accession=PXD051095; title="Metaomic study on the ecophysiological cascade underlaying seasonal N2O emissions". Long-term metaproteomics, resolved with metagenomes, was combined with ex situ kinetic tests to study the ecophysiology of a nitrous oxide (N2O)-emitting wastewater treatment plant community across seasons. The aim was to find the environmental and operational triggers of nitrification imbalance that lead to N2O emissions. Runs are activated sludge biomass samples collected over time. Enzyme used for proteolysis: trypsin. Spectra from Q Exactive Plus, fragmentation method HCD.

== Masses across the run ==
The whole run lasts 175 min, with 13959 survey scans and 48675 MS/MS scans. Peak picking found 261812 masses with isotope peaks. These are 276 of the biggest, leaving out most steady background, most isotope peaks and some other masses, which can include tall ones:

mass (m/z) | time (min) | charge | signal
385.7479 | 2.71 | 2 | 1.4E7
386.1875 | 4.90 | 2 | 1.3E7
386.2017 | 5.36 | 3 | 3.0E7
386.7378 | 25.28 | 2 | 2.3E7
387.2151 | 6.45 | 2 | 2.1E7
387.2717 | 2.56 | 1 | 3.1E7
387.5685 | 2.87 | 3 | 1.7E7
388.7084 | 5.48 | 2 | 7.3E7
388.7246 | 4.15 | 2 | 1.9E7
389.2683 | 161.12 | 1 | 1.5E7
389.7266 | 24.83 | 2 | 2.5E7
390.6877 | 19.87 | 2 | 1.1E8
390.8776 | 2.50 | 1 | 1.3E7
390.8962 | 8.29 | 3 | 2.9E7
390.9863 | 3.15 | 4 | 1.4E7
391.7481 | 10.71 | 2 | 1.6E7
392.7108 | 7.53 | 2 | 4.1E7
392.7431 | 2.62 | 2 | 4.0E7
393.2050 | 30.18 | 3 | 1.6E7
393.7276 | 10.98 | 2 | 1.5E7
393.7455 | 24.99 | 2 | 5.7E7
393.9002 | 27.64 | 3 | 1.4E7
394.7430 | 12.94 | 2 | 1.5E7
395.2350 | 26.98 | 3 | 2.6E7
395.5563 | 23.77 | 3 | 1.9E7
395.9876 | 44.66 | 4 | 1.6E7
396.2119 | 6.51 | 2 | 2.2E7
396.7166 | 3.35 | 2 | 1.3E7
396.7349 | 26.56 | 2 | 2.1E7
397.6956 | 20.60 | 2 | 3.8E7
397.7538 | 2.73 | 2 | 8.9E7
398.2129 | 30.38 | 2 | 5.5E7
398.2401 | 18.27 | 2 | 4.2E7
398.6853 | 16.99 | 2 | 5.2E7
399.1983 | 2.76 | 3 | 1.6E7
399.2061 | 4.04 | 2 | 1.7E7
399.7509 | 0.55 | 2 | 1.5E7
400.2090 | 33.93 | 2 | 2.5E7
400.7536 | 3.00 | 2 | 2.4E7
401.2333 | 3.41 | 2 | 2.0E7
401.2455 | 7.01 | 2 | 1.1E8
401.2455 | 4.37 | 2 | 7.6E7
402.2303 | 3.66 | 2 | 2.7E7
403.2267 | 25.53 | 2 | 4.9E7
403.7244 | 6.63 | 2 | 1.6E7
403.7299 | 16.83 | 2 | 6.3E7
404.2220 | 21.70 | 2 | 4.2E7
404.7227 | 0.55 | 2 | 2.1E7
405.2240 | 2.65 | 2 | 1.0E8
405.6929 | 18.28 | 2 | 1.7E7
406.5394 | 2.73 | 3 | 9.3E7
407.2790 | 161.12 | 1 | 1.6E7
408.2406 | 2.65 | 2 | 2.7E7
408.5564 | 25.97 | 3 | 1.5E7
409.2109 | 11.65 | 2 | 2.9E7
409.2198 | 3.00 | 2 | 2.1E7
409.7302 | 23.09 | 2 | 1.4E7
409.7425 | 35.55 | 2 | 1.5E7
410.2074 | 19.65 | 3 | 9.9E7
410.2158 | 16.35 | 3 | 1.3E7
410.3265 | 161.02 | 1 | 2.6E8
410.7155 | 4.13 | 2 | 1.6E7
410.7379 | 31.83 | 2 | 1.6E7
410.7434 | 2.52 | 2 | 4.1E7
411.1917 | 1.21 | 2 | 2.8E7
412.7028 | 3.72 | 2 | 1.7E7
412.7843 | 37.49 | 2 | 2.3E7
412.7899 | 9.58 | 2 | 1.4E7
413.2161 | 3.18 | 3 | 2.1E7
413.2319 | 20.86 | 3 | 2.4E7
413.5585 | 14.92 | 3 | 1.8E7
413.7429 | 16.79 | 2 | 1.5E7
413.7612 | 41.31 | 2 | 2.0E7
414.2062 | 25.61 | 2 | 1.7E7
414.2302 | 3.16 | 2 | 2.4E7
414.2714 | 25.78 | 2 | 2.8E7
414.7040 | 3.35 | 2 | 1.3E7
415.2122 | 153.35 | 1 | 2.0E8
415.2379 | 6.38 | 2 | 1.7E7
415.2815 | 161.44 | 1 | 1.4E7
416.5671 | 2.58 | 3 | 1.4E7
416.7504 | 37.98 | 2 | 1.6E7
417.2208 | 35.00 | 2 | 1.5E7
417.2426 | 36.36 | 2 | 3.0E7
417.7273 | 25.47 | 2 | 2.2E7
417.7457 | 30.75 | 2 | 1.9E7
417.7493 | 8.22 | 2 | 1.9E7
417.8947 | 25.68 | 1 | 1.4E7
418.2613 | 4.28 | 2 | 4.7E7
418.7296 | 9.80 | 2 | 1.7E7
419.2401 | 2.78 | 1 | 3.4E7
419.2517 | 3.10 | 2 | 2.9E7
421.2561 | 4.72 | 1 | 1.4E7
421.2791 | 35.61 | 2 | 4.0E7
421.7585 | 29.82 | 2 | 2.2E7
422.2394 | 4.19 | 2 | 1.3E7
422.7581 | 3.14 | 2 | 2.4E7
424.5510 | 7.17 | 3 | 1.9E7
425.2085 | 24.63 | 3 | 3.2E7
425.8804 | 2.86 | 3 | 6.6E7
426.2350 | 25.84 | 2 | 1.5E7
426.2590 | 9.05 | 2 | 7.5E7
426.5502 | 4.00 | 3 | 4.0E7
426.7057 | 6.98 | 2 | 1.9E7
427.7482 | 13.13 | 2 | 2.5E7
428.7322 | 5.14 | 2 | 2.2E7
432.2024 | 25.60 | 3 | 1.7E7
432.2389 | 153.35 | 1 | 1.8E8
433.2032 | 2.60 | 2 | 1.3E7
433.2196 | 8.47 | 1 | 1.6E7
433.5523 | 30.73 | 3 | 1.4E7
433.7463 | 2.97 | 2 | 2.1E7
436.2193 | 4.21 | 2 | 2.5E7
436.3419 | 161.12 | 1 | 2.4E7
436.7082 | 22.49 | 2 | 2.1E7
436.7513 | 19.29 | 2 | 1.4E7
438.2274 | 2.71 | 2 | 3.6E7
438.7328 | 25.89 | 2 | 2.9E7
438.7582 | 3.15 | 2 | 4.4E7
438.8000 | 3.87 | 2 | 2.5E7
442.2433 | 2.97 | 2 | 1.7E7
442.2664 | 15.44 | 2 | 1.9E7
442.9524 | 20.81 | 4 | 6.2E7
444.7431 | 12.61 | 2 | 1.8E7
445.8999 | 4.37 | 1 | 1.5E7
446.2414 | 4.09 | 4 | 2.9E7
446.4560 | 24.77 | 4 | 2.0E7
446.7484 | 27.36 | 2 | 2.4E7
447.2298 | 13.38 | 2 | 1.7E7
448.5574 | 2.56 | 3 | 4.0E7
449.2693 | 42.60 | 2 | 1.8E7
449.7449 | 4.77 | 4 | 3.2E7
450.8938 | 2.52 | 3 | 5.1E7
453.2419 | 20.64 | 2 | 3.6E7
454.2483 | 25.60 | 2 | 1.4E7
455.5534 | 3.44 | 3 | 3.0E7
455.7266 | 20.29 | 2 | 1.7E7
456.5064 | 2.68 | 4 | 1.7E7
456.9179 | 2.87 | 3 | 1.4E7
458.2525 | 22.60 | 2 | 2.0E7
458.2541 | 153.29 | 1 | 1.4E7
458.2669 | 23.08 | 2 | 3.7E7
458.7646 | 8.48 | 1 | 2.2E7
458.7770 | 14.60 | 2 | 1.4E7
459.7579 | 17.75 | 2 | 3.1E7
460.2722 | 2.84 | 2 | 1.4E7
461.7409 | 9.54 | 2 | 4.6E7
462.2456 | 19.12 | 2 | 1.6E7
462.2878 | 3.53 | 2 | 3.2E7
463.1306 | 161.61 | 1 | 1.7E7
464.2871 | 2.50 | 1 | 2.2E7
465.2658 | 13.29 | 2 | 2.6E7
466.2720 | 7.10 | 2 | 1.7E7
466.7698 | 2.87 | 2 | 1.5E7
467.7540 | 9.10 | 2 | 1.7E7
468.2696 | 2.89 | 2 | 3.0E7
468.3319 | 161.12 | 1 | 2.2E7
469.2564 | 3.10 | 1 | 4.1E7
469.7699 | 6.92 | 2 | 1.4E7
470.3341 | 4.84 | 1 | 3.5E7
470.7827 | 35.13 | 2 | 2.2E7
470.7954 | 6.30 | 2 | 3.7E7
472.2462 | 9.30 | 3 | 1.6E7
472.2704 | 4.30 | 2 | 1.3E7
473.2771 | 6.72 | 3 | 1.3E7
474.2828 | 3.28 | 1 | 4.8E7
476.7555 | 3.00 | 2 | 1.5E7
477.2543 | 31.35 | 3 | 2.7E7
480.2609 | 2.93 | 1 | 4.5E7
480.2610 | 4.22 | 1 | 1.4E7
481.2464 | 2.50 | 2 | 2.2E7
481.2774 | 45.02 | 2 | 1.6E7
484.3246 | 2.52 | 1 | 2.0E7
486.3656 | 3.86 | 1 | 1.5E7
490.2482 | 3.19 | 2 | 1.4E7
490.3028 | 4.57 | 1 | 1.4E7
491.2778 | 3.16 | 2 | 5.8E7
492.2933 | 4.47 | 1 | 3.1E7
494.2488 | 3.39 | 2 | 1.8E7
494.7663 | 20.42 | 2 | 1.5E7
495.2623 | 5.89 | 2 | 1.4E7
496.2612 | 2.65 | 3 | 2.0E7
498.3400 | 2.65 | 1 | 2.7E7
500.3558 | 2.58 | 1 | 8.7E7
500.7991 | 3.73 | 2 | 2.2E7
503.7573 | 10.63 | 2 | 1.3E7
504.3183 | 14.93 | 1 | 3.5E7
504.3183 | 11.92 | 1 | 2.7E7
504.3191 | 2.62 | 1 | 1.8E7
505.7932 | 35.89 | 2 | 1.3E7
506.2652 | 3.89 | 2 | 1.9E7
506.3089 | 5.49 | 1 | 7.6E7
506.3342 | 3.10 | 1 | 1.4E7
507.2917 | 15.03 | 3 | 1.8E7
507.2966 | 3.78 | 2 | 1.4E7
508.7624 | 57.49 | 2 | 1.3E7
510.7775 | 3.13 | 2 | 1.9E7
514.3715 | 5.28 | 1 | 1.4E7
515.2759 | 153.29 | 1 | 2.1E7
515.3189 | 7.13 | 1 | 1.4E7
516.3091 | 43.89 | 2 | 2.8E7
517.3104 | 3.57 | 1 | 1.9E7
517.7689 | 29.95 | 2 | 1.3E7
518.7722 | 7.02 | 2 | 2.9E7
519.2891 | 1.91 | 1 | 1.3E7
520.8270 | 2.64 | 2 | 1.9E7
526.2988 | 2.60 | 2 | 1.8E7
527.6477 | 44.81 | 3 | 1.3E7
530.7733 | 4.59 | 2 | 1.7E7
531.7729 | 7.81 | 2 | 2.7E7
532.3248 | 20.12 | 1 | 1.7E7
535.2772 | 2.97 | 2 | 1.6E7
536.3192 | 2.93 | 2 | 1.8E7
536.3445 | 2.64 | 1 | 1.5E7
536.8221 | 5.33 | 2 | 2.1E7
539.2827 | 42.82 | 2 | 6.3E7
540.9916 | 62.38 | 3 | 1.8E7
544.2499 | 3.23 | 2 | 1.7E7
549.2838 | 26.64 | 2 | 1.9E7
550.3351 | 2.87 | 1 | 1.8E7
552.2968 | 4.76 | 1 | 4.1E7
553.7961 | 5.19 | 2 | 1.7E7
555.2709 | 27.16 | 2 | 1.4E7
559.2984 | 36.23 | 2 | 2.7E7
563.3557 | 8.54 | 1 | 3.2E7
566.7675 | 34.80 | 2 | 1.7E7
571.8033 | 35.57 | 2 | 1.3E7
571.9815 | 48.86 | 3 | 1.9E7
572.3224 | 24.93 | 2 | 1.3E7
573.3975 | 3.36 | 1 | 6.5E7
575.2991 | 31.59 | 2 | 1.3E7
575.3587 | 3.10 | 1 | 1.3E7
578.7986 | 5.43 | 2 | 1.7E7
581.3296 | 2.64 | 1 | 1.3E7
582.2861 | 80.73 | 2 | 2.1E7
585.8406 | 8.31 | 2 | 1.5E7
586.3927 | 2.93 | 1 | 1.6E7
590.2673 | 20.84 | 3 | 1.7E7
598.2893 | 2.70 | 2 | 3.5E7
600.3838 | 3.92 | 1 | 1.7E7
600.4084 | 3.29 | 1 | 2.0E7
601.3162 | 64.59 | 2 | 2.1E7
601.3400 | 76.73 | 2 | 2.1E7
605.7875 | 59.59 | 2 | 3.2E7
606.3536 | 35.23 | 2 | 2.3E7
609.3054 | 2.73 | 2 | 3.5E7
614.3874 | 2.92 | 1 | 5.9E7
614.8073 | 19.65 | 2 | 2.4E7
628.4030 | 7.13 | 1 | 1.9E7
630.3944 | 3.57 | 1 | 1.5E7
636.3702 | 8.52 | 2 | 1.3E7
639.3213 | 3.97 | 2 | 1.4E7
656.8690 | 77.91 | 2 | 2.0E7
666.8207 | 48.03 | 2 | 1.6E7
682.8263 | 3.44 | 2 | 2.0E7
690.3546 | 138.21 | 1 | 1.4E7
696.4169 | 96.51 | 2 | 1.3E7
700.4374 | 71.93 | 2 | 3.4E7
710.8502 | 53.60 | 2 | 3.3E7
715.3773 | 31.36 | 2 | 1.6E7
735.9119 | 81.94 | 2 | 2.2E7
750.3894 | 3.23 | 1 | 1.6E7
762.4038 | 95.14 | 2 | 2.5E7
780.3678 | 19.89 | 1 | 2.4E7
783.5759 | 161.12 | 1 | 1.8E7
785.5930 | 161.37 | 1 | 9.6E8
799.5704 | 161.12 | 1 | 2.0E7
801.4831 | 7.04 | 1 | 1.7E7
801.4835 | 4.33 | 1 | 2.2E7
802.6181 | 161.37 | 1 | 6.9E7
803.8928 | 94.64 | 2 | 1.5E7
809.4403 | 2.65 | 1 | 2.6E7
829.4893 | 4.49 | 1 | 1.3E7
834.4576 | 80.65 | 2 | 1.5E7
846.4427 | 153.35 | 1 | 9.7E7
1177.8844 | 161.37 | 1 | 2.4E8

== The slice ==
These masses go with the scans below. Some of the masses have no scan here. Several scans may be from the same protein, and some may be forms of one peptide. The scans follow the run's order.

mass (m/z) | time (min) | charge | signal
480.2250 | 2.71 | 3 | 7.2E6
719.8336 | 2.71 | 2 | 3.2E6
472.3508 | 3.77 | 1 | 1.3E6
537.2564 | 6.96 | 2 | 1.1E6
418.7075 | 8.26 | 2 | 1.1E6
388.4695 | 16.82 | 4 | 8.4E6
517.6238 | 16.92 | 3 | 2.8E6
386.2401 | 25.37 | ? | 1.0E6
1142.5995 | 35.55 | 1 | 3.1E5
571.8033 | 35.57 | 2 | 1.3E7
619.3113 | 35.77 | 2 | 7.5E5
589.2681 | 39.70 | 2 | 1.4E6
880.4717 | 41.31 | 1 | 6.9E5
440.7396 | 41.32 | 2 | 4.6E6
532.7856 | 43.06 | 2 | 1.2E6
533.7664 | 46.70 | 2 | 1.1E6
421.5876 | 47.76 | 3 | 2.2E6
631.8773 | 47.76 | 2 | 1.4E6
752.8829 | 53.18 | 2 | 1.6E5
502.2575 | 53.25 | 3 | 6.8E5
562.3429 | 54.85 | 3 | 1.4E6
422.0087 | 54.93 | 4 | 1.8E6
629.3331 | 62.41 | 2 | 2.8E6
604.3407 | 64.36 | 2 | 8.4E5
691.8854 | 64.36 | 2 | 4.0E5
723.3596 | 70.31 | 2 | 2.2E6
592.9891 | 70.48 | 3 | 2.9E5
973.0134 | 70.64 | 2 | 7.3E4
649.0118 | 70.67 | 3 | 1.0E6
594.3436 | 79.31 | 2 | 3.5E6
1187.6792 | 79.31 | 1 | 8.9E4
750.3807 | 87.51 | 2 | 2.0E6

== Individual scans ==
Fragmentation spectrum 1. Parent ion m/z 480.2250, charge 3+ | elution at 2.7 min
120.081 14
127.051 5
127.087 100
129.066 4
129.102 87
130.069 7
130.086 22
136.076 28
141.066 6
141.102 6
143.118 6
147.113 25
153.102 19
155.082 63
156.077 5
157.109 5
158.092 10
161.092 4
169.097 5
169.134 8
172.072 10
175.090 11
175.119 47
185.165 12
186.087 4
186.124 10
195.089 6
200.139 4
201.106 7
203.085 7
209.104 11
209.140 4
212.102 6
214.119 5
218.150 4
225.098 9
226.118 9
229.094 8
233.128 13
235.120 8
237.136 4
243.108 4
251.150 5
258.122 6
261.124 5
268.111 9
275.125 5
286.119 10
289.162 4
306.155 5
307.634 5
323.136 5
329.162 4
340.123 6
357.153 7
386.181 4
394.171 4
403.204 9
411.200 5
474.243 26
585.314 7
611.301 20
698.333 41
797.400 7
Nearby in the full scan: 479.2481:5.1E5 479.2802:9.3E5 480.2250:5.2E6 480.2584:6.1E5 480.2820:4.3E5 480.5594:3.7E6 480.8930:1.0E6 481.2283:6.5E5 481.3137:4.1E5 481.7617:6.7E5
Shortlist:
1. GPMAGNNVSHANNR	99%
Marked peaks: y1 = 175.119, y2 = 289.162, y3 = 403.204, y4 = 474.243, y5 = 611.301, y5++ = 306.155, y6 = 698.333, y7 = 797.400, b2 = 155.082, b3 = 286.119, y1-H2O = 157.109, y1-NH3 = 158.092, y3-NH3 = 386.181, b3-H2O = 268.111, a2 = 127.087, internal AG = 129.066, internal GN = 172.072, internal MA-CO = 175.090, internal AN = 186.087, internal NV-CO = 186.124, internal MA = 203.085, internal HA = 209.104, internal NV = 214.119, internal SH = 225.098, internal NN = 229.094, internal AGN = 243.108, internal AGNN = 357.153

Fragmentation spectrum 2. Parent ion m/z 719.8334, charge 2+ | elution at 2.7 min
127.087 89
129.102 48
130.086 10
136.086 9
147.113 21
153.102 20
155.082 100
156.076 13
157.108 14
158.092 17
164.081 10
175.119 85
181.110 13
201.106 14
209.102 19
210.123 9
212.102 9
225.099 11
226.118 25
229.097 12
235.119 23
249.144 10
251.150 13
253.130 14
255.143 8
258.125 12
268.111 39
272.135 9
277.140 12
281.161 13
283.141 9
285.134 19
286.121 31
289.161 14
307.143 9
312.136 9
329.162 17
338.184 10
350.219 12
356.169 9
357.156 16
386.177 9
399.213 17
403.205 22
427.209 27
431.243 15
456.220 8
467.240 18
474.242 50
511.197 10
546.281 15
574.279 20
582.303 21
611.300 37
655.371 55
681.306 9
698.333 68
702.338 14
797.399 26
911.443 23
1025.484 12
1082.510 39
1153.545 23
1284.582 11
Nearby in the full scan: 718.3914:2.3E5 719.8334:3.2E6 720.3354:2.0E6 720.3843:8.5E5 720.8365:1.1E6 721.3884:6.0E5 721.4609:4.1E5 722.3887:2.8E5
Same neutral mass as scan 1, at another charge and at about the same time. Shared peaks include scan 1's b3, y1, y2, y3, y4, y5, y6 and y7.
Shortlist:
1. GPMAGNNVSHANNR	99%
Marked peaks: y1 = 175.119, y2 = 289.161, y3 = 403.205, y4 = 474.242, y5 = 611.300, y6 = 698.333, y7 = 797.399, y8 = 911.443, y8++ = 456.220, y9 = 1025.484, y10 = 1082.510, y11 = 1153.545, y12 = 1284.582, b2 = 155.082, b3 = 286.121, b4 = 357.156, y1-H2O = 157.108, y1-NH3 = 158.092, y2-NH3 = 272.135, y3-NH3 = 386.177, y6-NH3 = 681.306, b3-H2O = 268.111, b6-NH3 = 511.197, a2 = 127.087, a3 = 258.125, a4 = 329.162, internal HA-CO = 181.110, internal HA = 209.102, internal SH = 225.099

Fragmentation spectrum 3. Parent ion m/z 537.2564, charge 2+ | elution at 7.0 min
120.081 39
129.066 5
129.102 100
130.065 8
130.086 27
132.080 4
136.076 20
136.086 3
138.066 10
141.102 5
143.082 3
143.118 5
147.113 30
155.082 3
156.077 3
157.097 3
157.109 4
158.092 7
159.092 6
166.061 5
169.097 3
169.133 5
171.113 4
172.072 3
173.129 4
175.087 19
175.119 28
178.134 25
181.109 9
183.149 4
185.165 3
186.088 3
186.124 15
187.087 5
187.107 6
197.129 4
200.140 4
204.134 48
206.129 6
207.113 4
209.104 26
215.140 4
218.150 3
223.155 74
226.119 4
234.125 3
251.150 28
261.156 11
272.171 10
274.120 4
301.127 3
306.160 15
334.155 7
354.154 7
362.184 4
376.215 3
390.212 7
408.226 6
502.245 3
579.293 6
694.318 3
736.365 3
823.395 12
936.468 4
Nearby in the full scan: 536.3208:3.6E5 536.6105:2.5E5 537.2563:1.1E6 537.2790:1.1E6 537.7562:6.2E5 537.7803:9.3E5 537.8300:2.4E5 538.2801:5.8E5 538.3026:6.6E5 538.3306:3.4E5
Shortlist:
1. HIEDGNFGGK	99%
Marked peaks: y1 = 147.113, y2 = 204.134, y3 = 261.156, y4 = 408.226, y6 = 579.293, y7 = 694.318, b2 = 251.150, y1-H2O = 129.102, y1-NH3 = 130.086, y2-H2O = 186.124, y2-NH3 = 187.107, y4-H2O = 390.212, b3-H2O = 362.184, a2 = 223.155, imm. F = 120.081

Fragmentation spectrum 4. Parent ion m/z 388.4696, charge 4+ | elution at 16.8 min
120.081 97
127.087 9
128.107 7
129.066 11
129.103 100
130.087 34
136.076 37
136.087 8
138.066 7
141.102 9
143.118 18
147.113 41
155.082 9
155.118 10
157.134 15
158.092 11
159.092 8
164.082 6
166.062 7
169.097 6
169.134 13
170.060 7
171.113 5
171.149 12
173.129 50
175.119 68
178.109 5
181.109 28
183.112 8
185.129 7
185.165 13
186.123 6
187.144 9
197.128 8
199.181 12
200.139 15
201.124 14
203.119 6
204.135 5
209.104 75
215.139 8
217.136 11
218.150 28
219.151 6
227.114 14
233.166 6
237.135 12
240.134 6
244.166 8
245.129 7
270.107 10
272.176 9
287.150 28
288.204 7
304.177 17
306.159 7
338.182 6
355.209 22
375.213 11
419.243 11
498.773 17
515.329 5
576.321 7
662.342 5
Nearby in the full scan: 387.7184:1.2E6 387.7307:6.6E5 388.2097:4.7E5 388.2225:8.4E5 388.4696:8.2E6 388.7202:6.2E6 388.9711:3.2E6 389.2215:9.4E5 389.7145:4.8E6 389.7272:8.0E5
Shortlist:
1. FRAPVRPGDTVHAK	90%
Marked peaks: y1 = 147.113, y2 = 218.150, y3 = 355.209, y3++ = 178.109, b2 = 304.177, b3 = 375.213, b9++ = 498.773, y1-H2O = 129.103, y1-NH3 = 130.087, y2-H2O = 200.139, y2-NH3 = 201.124, y3-NH3 = 338.182, b2-NH3 = 287.150, internal PGD = 270.107, imm. F = 120.081

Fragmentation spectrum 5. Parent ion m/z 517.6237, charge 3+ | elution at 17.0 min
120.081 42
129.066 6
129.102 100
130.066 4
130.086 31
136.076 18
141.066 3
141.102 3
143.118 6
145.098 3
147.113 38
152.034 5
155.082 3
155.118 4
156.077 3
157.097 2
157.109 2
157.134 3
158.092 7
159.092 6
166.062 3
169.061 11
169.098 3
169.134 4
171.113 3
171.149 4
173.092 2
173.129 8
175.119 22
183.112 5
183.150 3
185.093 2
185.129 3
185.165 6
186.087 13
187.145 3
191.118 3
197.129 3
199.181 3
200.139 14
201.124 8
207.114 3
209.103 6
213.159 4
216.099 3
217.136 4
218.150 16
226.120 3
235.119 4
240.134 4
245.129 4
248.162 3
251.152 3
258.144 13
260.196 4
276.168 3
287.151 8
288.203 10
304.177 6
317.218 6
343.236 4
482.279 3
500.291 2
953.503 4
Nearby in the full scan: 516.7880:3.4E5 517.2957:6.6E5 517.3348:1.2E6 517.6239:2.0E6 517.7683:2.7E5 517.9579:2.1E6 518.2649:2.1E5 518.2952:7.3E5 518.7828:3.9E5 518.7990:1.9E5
The same neutral mass as scan 4, in a different charge state and at about the same time. Shared peaks include that scan's b2, y1 and y2.
Shortlist:
1. FRAPVRPGDTVHAK	55%
Marked peaks: y1 = 147.113, y2 = 218.150, b2 = 304.177, y1-H2O = 129.102, y1-NH3 = 130.086, y2-H2O = 200.139, y2-NH3 = 201.124, b2-NH3 = 287.151, imm. F = 120.081

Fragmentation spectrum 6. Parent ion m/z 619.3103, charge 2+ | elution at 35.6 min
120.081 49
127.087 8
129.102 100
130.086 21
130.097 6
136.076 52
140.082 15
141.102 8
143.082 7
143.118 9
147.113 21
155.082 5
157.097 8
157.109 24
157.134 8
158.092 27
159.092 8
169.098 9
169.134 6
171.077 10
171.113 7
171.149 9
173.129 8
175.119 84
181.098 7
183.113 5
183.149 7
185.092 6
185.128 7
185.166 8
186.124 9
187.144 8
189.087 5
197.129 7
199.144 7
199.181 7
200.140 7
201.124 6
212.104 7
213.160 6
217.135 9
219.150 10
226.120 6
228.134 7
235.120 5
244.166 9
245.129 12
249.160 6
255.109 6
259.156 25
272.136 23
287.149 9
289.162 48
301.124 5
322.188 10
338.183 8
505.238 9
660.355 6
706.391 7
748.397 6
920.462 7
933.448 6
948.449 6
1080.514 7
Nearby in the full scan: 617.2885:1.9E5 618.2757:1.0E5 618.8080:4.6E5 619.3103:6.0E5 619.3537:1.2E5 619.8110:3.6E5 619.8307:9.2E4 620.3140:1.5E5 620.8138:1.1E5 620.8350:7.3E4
Shortlist:
1. RFWIESENR at M+1	99%
Marked peaks: y1 = 175.119, y2 = 289.162, y4 = 505.238, y7 = 933.448, y8 = 1080.514, b7 = 948.449, y1-H2O = 157.109, y1-NH3 = 158.092, y2-NH3 = 272.136, b2-NH3 = 287.149, a7 = 920.462, imm. F = 120.081, imm. W = 159.092

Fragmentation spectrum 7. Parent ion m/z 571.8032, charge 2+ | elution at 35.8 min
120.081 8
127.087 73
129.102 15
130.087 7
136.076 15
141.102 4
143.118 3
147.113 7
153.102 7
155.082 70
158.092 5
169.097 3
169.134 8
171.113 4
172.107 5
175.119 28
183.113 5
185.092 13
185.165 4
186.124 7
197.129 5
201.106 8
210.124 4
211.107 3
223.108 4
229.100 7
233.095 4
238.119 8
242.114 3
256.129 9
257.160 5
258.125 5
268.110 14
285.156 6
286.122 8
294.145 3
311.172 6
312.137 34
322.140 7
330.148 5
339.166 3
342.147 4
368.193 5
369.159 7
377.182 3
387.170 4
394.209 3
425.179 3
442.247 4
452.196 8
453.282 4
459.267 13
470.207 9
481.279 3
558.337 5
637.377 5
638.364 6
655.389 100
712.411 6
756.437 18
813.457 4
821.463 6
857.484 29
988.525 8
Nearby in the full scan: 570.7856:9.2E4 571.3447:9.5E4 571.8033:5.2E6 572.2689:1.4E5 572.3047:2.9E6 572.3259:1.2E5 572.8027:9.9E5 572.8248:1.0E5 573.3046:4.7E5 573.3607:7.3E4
Shortlist:
1. GPMTTPVGGGIR	99%
Marked peaks: y1 = 175.119, y5 = 459.267, y6 = 558.337, y7 = 655.389, y8 = 756.437, y9 = 857.484, y10 = 988.525, b2 = 155.082, b3 = 286.122, b4 = 387.170, y1-NH3 = 158.092, y7-NH3 = 638.364, b3-H2O = 268.110, b4-H2O = 369.159, b5-H2O = 470.207, a2 = 127.087, a3 = 258.125, internal GI-CO = 143.118, internal PV-CO = 169.134, internal GI = 171.113, internal PV = 197.129, internal PM-CO = 201.106, internal PM = 229.100, internal MT = 233.095, internal GGGI = 285.156, internal PVGG = 311.172, internal PMT-H2O = 312.137, internal PMT = 330.148, internal PVGGG = 368.193, internal PVGGGI = 481.279

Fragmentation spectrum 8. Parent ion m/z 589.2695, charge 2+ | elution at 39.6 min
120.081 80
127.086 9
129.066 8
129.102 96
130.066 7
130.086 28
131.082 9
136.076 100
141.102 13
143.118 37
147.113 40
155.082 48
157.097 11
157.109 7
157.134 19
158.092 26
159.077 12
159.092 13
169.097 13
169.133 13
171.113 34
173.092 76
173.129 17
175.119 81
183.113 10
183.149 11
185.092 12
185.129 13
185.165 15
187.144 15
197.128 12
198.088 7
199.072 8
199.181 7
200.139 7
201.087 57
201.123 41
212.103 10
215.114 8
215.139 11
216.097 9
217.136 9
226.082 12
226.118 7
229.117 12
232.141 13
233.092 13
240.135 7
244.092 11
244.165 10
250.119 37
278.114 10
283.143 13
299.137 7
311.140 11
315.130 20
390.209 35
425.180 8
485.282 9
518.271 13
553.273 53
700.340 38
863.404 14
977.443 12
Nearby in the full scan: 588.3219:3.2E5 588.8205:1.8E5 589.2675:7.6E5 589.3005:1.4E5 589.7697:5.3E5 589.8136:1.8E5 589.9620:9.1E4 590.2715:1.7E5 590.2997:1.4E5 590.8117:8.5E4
Shortlist:
1. AENYFYGTGR	99%
Marked peaks: y1 = 175.119, y2 = 232.141, y4 = 390.209, y5 = 553.273, y6 = 700.340, y7 = 863.404, y8 = 977.443, b2 = 201.087, b3 = 315.130, y1-H2O = 157.109, y1-NH3 = 158.092, y2-NH3 = 215.114, a2 = 173.092, internal GT-CO = 131.082, internal GT = 159.077, internal GTG-H2O = 198.088, internal GTG = 216.097, internal EN-H2O = 226.082, internal EN = 244.092, internal NY-CO = 250.119, internal NY = 278.114, internal YF-CO = 283.143, internal YF = 311.140, internal NYF = 425.180, imm. F = 120.081, imm. Y = 136.076

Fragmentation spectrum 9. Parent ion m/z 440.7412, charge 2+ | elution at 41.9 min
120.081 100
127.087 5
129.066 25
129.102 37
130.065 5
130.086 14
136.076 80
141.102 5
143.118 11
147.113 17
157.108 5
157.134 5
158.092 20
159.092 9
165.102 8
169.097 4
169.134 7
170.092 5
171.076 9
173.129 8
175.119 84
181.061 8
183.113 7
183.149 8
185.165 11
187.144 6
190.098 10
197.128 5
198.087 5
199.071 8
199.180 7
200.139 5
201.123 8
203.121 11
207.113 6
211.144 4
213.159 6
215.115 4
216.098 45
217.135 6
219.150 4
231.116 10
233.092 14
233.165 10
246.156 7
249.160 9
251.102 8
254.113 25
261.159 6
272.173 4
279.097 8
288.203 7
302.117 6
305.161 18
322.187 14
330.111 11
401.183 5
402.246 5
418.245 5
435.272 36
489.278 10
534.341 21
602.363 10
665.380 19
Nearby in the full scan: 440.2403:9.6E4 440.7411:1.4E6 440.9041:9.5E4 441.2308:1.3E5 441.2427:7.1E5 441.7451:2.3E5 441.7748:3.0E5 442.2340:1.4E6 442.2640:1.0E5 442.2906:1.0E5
Shortlist:
1. TNMVIFR	90%
Marked peaks: y1 = 175.119, y2 = 322.187, y3 = 435.272, y4 = 534.341, y5 = 665.380, b2 = 216.098, y1-H2O = 157.108, y1-NH3 = 158.092, y2-NH3 = 305.161, y3-NH3 = 418.245, b2-H2O = 198.087, b2-NH3 = 199.071, b3-NH3 = 330.111, internal VI-CO = 185.165, internal MV-CO = 203.121, internal VI = 213.159, internal MV = 231.116, internal IF-CO = 233.165, internal IF = 261.159, imm. F = 120.081

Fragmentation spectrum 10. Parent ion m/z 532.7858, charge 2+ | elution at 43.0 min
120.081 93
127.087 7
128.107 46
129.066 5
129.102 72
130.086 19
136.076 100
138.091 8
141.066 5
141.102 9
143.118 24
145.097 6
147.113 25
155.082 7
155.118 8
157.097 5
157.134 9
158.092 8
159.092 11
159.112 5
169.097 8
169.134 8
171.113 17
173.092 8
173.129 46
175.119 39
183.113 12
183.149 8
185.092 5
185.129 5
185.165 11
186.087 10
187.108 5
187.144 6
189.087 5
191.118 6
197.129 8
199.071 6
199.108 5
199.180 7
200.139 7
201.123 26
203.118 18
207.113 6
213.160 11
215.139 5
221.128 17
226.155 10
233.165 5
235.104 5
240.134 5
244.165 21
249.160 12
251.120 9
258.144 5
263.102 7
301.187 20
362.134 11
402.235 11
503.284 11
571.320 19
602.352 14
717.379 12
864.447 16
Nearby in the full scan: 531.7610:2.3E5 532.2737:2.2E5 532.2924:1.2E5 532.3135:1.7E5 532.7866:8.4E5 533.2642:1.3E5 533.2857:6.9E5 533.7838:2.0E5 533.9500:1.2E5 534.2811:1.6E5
Shortlist:
1. VTFDVTTGPK	99%
Marked peaks: y1 = 147.113, y2 = 244.165, y3 = 301.187, y4 = 402.235, y5 = 503.284, y6 = 602.352, y7 = 717.379, y8 = 864.447, b2 = 201.123, y1-H2O = 129.102, y1-NH3 = 130.086, y2-H2O = 226.155, b2-H2O = 183.113, a2 = 173.129, imm. F = 120.081

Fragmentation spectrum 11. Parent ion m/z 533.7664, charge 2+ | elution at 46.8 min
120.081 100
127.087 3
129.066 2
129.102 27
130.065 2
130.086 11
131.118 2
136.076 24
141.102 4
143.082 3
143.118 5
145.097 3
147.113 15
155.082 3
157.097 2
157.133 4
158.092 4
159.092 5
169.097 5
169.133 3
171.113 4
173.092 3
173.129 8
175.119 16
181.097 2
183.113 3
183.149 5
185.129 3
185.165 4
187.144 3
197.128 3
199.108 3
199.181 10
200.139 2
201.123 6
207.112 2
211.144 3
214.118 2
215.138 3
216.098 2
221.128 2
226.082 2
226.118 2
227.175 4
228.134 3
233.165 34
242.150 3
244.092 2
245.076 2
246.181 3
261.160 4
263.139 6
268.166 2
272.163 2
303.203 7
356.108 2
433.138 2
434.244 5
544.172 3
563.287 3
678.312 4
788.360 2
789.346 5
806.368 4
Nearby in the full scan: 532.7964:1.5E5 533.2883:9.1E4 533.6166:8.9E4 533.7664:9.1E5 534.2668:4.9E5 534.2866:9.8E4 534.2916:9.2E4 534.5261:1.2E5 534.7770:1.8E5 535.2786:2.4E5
Shortlist:
1. FLQDEMGVK	99%
Marked peaks: y1 = 147.113, y2 = 246.181, y3 = 303.203, y4 = 434.244, y5 = 563.287, y6 = 678.312, y7 = 806.368, b2 = 261.160, y1-H2O = 129.102, y1-NH3 = 130.086, y7-H2O = 788.360, y7-NH3 = 789.346, a2 = 233.165, internal GV = 157.097, internal QD-CO = 216.098, internal LQ = 242.150, internal QD = 244.092, internal DE = 245.076, internal DEMG = 433.138, imm. F = 120.081

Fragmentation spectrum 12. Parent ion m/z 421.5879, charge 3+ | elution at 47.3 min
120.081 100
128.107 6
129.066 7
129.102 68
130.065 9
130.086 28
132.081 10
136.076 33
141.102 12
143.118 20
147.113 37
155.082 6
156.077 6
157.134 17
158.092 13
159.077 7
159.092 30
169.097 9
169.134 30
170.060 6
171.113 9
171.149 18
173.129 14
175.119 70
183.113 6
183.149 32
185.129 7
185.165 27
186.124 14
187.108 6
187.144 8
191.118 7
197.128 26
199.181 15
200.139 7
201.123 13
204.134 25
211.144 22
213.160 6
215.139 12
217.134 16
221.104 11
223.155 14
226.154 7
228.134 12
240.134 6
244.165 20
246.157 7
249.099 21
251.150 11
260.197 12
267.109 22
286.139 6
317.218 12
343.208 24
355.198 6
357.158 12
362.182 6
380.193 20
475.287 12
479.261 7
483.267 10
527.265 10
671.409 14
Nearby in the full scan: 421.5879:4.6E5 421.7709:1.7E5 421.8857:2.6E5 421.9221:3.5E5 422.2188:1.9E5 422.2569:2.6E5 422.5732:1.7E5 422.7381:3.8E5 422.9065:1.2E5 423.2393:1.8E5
Shortlist:
1. VLEHIPVSALGK	95%
Marked peaks: y1 = 147.113, y2 = 204.134, y3 = 317.218, y5 = 475.287, y7 = 671.409, b2 = 213.160, b4 = 479.261, b4++ = 240.134, y1-H2O = 129.102, y1-NH3 = 130.086, y2-H2O = 186.124, y2-NH3 = 187.108, a2 = 185.165

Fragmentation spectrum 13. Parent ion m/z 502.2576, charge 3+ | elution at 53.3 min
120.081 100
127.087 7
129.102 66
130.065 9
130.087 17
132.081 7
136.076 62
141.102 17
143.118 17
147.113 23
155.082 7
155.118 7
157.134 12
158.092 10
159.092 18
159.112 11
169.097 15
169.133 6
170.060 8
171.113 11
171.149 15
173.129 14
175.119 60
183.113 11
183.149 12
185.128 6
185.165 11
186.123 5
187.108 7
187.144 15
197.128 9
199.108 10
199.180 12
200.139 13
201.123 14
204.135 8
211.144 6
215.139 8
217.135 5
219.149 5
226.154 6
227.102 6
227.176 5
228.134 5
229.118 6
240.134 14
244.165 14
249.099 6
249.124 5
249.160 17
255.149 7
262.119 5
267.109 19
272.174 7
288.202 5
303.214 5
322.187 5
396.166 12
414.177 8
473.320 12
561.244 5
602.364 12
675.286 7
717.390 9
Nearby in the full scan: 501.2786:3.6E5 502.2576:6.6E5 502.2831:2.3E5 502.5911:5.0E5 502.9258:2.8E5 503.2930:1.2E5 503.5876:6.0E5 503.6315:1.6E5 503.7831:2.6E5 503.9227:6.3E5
Shortlist:
1. HEFFNIDEGLKR	99%
Marked peaks: y1 = 175.119, y2 = 303.214, y4 = 473.320, y5 = 602.364, y6 = 717.390, b2 = 267.109, b3 = 414.177, b4 = 561.244, b5 = 675.286, y1-NH3 = 158.092, y3-NH3++ = 200.139, b2-H2O = 249.099, b3-H2O = 396.166, imm. F = 120.081

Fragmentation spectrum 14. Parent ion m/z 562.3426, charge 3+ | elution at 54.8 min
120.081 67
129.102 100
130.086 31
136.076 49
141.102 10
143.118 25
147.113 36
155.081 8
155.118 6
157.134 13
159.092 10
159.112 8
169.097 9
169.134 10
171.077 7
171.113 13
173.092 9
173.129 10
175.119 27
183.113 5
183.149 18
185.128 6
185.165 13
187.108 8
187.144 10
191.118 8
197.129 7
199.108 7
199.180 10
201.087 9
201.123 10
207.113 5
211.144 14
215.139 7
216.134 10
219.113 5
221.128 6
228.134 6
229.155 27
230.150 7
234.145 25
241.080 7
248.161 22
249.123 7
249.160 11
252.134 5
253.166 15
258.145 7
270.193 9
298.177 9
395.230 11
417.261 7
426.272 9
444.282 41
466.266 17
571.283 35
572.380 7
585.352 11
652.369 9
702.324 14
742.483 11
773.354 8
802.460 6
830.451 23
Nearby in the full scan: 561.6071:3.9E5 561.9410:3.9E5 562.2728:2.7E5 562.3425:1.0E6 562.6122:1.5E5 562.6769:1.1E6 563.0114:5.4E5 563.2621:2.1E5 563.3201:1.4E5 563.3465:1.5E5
Shortlist:
1. IRFPATSGIGIKPISK	99%
Marked peaks: y1 = 147.113, y2 = 234.145, y4 = 444.282, y5 = 572.380, y7 = 742.483, b2 = 270.193, b3 = 417.261, b5 = 585.352, b8 = 830.451, y1-H2O = 129.102, y1-NH3 = 130.086, y2-H2O = 216.134, y4-H2O = 426.272, b2-NH3 = 253.166, a8 = 802.460, internal GIG = 228.134, internal SGI = 258.145, internal PIS = 298.177, imm. F = 120.081

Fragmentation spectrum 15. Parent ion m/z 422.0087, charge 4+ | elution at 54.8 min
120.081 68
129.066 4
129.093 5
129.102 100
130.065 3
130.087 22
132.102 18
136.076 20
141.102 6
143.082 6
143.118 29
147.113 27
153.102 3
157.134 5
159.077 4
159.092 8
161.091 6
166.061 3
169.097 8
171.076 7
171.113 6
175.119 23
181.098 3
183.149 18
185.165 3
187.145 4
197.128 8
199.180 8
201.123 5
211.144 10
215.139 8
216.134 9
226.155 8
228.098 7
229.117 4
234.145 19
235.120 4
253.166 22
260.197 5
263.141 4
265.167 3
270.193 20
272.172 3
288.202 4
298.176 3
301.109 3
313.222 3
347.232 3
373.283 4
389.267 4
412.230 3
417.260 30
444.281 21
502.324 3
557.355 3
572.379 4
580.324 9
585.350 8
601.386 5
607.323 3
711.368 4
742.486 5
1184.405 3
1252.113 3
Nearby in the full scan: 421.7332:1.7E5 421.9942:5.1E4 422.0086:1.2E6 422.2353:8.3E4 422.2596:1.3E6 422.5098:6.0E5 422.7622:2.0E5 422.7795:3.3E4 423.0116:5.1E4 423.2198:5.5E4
Same neutral mass as scan 14, at another charge and at about the same time. Shared peaks include scan 14's b2, b3, b5, y1, y2, y4, y5 and y7.
Shortlist:
1. IRFPATSGIGIKPISK	99%
Marked peaks: y1 = 147.113, y2 = 234.145, y3 = 347.232, y4 = 444.281, y5 = 572.379, y7 = 742.486, b2 = 270.193, b3 = 417.260, b5 = 585.350, y1-H2O = 129.102, y1-NH3 = 130.087, y2-H2O = 216.134, b2-NH3 = 253.166, a3 = 389.267, a5 = 557.355, internal PIS = 298.176, imm. F = 120.081

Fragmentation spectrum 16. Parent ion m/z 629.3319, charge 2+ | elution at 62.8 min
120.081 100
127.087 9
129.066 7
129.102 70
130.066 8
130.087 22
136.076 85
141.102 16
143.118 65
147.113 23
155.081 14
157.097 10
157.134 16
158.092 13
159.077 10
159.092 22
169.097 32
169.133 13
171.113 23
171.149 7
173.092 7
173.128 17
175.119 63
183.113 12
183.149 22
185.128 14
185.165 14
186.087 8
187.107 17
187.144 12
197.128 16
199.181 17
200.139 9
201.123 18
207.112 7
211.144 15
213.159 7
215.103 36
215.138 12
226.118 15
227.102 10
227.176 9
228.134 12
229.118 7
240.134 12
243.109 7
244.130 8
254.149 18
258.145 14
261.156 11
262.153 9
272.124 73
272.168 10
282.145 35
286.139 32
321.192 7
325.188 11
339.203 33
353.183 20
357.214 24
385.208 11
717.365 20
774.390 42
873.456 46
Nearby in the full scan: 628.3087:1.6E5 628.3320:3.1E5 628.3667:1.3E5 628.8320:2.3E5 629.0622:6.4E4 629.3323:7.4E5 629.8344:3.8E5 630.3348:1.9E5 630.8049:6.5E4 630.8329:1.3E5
Shortlist:
1. VDGIVGPATWSR	99%
Marked peaks: y1 = 175.119, y2 = 262.153, y6 = 717.365, y7 = 774.390, y8 = 873.456, b2 = 215.103, b3 = 272.124, b4 = 385.208, y1-NH3 = 158.092, a2 = 187.107, a3 = 244.130, a4 = 357.214, internal GPA = 226.118, internal VGP = 254.149, internal DGI = 286.139, internal VGPA = 325.188, imm. W = 159.092

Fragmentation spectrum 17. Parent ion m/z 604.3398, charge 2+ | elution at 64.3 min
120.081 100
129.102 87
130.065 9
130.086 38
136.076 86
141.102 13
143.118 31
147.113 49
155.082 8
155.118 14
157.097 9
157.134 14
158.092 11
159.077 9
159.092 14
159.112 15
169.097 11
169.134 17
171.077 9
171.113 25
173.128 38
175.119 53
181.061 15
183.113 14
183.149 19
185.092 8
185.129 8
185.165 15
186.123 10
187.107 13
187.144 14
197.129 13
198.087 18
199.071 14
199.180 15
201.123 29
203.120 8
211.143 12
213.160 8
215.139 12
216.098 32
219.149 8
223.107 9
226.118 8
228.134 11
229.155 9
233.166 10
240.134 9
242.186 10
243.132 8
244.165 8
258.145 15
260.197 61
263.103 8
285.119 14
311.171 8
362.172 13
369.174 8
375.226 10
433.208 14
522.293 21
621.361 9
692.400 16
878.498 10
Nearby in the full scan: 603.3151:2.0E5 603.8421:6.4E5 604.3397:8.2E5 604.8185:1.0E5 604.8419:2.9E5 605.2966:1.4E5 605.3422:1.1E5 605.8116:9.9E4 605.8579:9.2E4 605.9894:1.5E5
Shortlist:
1. ISQSVAVFDIK at M+1	99%
Marked peaks: y1 = 147.113, y2 = 260.197, y3 = 375.226, y4 = 522.293, y5 = 621.361, y6 = 692.400, y8 = 878.498, b2 = 201.123, y1-H2O = 129.102, y1-NH3 = 130.086, y2-H2O = 242.186, b2-H2O = 183.113, b3-H2O = 311.171, a2 = 173.128, internal SVA-H2O = 240.134, internal SVA = 258.145, internal VFD = 362.172, internal AVFD = 433.208, imm. F = 120.081

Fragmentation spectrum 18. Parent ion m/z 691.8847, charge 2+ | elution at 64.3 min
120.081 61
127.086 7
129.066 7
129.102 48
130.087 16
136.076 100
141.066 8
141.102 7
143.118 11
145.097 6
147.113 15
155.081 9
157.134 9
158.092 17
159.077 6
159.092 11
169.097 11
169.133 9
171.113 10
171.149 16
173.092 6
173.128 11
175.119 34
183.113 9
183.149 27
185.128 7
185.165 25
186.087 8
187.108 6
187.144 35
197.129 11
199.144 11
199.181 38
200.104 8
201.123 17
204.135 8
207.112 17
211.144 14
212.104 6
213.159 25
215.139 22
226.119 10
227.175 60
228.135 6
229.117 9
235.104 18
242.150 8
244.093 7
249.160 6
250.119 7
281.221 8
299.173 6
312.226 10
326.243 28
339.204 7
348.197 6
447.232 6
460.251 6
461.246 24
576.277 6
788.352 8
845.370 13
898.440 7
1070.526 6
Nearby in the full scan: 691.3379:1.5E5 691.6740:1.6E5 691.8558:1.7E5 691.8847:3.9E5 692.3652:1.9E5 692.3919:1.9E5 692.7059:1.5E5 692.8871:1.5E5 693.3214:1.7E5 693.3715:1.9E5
Shortlist:
1. ILVVLGPDDGTAGR	99%
Marked peaks: y1 = 175.119, y5 = 461.246, y6 = 576.277, y8 = 788.352, y9 = 845.370, b2 = 227.175, b3 = 326.243, y1-NH3 = 158.092, a2 = 199.181, internal LVV = 312.226

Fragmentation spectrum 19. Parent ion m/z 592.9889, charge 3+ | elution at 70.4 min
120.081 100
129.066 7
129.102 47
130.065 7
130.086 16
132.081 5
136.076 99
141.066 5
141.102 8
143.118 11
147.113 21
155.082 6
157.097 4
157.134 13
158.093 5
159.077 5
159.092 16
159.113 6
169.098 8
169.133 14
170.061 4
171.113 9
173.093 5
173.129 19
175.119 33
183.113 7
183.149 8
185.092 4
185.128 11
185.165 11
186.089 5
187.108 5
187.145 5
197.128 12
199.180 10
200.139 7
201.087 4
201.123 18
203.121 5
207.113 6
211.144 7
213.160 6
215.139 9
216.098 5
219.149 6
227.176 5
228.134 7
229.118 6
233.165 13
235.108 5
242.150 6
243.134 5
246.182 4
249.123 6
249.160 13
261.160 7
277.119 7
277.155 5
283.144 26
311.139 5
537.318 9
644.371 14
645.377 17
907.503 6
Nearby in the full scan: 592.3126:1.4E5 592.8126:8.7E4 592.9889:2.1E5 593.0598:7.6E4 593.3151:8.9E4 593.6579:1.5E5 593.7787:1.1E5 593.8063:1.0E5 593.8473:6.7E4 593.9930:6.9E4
Shortlist:
1. KSFLVNTGAEAVENAVK	60%
Marked peaks: y1 = 147.113, y2 = 246.182, y3++ = 159.113, y1-H2O = 129.102, y1-NH3 = 130.086, imm. F = 120.081

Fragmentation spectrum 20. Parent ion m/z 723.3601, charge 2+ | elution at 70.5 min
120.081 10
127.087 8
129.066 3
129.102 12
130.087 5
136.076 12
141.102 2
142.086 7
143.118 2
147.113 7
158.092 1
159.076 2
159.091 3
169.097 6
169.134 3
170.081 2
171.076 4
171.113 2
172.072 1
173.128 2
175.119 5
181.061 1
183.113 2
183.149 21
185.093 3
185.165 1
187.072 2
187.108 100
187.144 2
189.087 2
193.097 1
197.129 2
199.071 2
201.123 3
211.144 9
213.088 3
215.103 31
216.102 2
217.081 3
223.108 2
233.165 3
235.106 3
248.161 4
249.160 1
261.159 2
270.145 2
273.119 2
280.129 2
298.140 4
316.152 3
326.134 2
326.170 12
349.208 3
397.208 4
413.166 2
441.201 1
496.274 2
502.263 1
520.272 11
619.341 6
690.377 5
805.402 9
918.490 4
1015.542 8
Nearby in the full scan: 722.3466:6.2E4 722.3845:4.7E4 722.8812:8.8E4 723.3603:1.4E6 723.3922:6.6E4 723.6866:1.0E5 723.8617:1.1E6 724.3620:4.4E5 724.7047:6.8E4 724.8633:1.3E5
Shortlist:
1. DVTDPLDAVGNTTK	99%
Marked peaks: y1 = 147.113, y2 = 248.161, y3 = 349.208, y5 = 520.272, y6 = 619.341, y7 = 690.377, y8 = 805.402, y9 = 918.490, y10 = 1015.542, b2 = 215.103, b3 = 316.152, y1-H2O = 129.102, y1-NH3 = 130.087, y5-H2O = 502.263, b3-H2O = 298.140, b4-H2O = 413.166, a2 = 187.108, internal AV-CO = 143.118, internal DA-CO = 159.076, internal AV = 171.113, internal GN = 172.072, internal VT-CO = 173.128, internal VT-H2O = 183.113, internal PL-CO = 183.149, internal DP-CO = 185.093, internal DA = 187.072, internal TD-CO = 189.087, internal TD-H2O = 199.071, internal VT = 201.123, internal PL = 211.144, internal DP = 213.088, internal TD = 217.081, internal GNT = 273.119, internal DPL = 326.170, internal PLDA = 397.208, internal DPLD = 441.201, internal PLDAV = 496.274

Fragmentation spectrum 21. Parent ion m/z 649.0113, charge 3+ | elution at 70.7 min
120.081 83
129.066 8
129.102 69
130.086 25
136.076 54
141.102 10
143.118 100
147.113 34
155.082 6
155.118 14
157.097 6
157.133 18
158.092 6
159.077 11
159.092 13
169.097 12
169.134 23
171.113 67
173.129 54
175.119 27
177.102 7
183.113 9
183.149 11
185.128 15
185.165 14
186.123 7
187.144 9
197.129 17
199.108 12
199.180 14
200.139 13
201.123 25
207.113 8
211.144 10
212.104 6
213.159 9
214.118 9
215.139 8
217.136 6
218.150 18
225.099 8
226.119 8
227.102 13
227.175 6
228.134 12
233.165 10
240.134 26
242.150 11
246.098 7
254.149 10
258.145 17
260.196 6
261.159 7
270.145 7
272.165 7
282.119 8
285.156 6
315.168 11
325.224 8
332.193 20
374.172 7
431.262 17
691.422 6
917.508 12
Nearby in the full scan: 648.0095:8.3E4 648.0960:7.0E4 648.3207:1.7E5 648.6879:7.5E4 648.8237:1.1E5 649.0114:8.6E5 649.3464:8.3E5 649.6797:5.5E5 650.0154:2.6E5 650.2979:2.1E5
Shortlist:
1. VASIVGSHYNPEFIVNAK	90%
Marked peaks: y1 = 147.113, y2 = 218.150, y3 = 332.193, y4 = 431.262, y8 = 917.508, b2 = 171.113, b3 = 258.145, y1-H2O = 129.102, y1-NH3 = 130.086, y2-H2O = 200.139, y2-NH3 = 201.123, y3-NH3 = 315.168, b3-H2O = 240.134, a2 = 143.118, internal VG = 157.097, internal AS = 159.077, internal IV-CO = 185.165, internal VN-CO = 186.123, internal PE-CO = 199.108, internal NP = 212.104, internal IV = 213.159, internal VN = 214.118, internal SH = 225.099, internal PE = 227.102, internal FI-CO = 233.165, internal FI = 261.159, internal GSH = 282.119, internal VNA = 285.156, internal PEF = 374.172, imm. F = 120.081, imm. Y = 136.076

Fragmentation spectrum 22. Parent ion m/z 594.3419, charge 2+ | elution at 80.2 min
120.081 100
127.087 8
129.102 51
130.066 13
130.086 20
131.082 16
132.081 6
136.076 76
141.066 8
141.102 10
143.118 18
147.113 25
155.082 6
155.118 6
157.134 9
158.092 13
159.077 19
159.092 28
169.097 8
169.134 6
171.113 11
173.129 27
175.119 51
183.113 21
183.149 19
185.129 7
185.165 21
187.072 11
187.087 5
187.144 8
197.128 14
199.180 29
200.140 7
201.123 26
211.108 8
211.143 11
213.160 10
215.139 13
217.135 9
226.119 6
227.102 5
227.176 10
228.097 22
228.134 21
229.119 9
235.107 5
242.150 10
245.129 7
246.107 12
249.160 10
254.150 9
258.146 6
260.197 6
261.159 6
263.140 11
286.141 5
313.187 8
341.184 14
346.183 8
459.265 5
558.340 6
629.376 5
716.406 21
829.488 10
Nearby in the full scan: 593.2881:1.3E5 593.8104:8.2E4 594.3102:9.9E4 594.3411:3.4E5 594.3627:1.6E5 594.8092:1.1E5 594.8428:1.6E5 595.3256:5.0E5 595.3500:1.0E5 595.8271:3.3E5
Shortlist:
1. SASLISAVLGNR	99%
Marked peaks: y1 = 175.119, y3 = 346.183, y4 = 459.265, y5 = 558.340, y6 = 629.376, y7 = 716.406, y8 = 829.488, b2 = 159.077, b3 = 246.107, y1-NH3 = 158.092, b2-H2O = 141.066, b3-H2O = 228.097, b4-H2O = 341.184, a2 = 131.082, internal SAV = 258.146

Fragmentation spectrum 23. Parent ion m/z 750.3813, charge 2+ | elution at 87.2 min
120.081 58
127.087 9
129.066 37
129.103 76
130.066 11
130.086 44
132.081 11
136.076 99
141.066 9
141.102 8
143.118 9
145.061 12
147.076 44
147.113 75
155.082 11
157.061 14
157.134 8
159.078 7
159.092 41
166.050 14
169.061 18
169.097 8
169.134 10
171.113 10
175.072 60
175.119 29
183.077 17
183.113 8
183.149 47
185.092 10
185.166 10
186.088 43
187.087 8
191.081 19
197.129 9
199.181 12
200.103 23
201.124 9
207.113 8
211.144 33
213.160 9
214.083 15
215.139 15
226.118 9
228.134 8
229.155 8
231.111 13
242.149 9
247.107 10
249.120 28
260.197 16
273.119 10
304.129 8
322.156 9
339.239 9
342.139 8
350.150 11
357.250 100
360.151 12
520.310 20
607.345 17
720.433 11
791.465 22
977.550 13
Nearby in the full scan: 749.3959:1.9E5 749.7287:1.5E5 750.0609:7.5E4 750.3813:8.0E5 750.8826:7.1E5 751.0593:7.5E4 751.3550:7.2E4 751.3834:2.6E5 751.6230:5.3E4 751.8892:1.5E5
Shortlist:
1. SSGQYWALSYPLK	99%
Marked peaks: y1 = 147.113, y2 = 260.197, y3 = 357.250, y4 = 520.310, y5 = 607.345, y6 = 720.433, y7 = 791.465, y8 = 977.550, b2 = 175.072, b4 = 360.151, y1-H2O = 129.103, y1-NH3 = 130.086, y3-H2O = 339.239, b2-H2O = 157.061, b3-H2O = 214.083, b4-H2O = 342.139, a2 = 147.076, internal SG = 145.061, internal LS-H2O = 183.113, internal PL-CO = 183.149, internal GQ = 186.088, internal LS = 201.124, internal PL = 211.144, internal SGQ = 273.119, internal YW-CO = 322.156, internal YW = 350.150, imm. Y = 136.076, imm. W = 159.092

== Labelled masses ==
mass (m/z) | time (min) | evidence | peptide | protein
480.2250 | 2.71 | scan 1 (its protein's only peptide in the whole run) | GPMAGNNVSHANNR | rpmB (rests on one peptide)
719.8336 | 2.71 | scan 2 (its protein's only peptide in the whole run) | GPMAGNNVSHANNR | rpmB (rests on one peptide)
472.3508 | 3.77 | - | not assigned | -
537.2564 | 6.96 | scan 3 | HIEDGNFGGK | hppA
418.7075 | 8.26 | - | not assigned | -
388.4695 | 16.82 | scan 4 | FRAPVRPGDTVHAK | MaoC family dehydratase (A0ABX1TW70)
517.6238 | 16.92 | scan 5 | FRAPVRPGDTVHAK (uncertain) | MaoC family dehydratase (A0ABX1TW70), if the peptide is right
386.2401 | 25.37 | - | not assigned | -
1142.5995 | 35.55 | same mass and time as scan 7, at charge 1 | GPMTTPVGGGIR | icd
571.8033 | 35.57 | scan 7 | GPMTTPVGGGIR | icd
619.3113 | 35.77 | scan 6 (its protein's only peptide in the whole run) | RFWIESENR at M+1 | rpmB (rests on one peptide)
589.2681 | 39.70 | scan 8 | AENYFYGTGR | rpsI
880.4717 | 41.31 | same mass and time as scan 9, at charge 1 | TNMVIFR | icd
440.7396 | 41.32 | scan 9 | TNMVIFR | icd
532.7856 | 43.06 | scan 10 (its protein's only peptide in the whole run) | VTFDVTTGPK | Cold shock-like protein CspA (A0A0F7KGU3) (rests on one peptide)
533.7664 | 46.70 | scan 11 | FLQDEMGVK | a variant or close relative of icd
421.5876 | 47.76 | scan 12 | VLEHIPVSALGK | Uncharacterized protein (A0A6A7RTK7)
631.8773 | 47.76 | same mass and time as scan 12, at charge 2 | VLEHIPVSALGK | Uncharacterized protein (A0A6A7RTK7)
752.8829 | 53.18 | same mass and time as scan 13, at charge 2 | HEFFNIDEGLKR | Uncharacterized protein (A0A6A7RTK7)
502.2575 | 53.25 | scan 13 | HEFFNIDEGLKR | Uncharacterized protein (A0A6A7RTK7)
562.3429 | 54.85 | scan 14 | IRFPATSGIGIKPISK | icd
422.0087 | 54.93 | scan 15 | IRFPATSGIGIKPISK | icd
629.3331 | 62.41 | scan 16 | VDGIVGPATWSR | Peptidoglycan-binding domain 1 protein (R4Z550)
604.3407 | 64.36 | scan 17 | ISQSVAVFDIK at M+1 | Nitrite reductase (A0A6A7RUB4)
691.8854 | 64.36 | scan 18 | ILVVLGPDDGTAGR | rplD
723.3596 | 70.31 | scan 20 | DVTDPLDAVGNTTK | hppA
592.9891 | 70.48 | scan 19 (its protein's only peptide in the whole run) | KSFLVNTGAEAVENAVK (uncertain) | gabT, if the peptide is right (rests on one peptide)
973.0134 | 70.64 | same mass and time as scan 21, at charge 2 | VASIVGSHYNPEFIVNAK | Nitrite reductase (A0A6A7RUB4)
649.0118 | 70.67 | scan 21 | VASIVGSHYNPEFIVNAK | Nitrite reductase (A0A6A7RUB4)
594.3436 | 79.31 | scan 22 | SASLISAVLGNR | MaoC family dehydratase (A0ABX1TW70)
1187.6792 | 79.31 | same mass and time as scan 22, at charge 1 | SASLISAVLGNR | MaoC family dehydratase (A0ABX1TW70)
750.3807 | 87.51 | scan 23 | SSGQYWALSYPLK | Peptidoglycan-binding domain 1 protein (R4Z550)

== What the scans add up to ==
- Scans 1, 2 and 6: 2 peptides of Large ribosomal subunit protein bL28 (rpmB, A0A5S4ES78, Candidatus Accumulibacter). These scans cover residues 45-58 and 71-79 of its 111 residues.
- Scans 3 and 20: 2 peptides of K(+)-insensitive pyrophosphate-energized proton pump (hppA, A0A6A7RSJ2, Candidatus Accumulibacter). These scans cover residues 451-464 and 628-637 of its 816 residues.
- Scans 4 and 22: 2 peptides of MaoC family dehydratase (E4Q23_06875, A0ABX1TW70, Candidatus Accumulibacter). These scans cover residues 64-75 and 90-103 of its 149 residues. Scan 5 may belong here too.
- Scans 7, 9, 11, 14 and 15: 4 peptides of Isocitrate dehydrogenase [NADP] (icd, A0A080LXJ8, Candidatus Accumulibacter) or of its close relatives.
- Scans 12 and 13: 2 peptides of Uncharacterized protein (CRU78_10115, A0A6A7RTK7, Candidatus Accumulibacter). These scans cover residues 51-62 and 82-93 of its 254 residues.
- Scans 16 and 23: 2 peptides of Peptidoglycan-binding domain 1 protein (BN381_40045, R4Z550, Candidatus Neomicrothrix). These scans cover residues 51-75 of its 147 residues.
- Scans 17 and 21: 2 peptides of Nitrite reductase (CRU78_11955, A0A6A7RUB4, Candidatus Accumulibacter). These scans cover residues 98-115 and 263-273 of its 360 residues.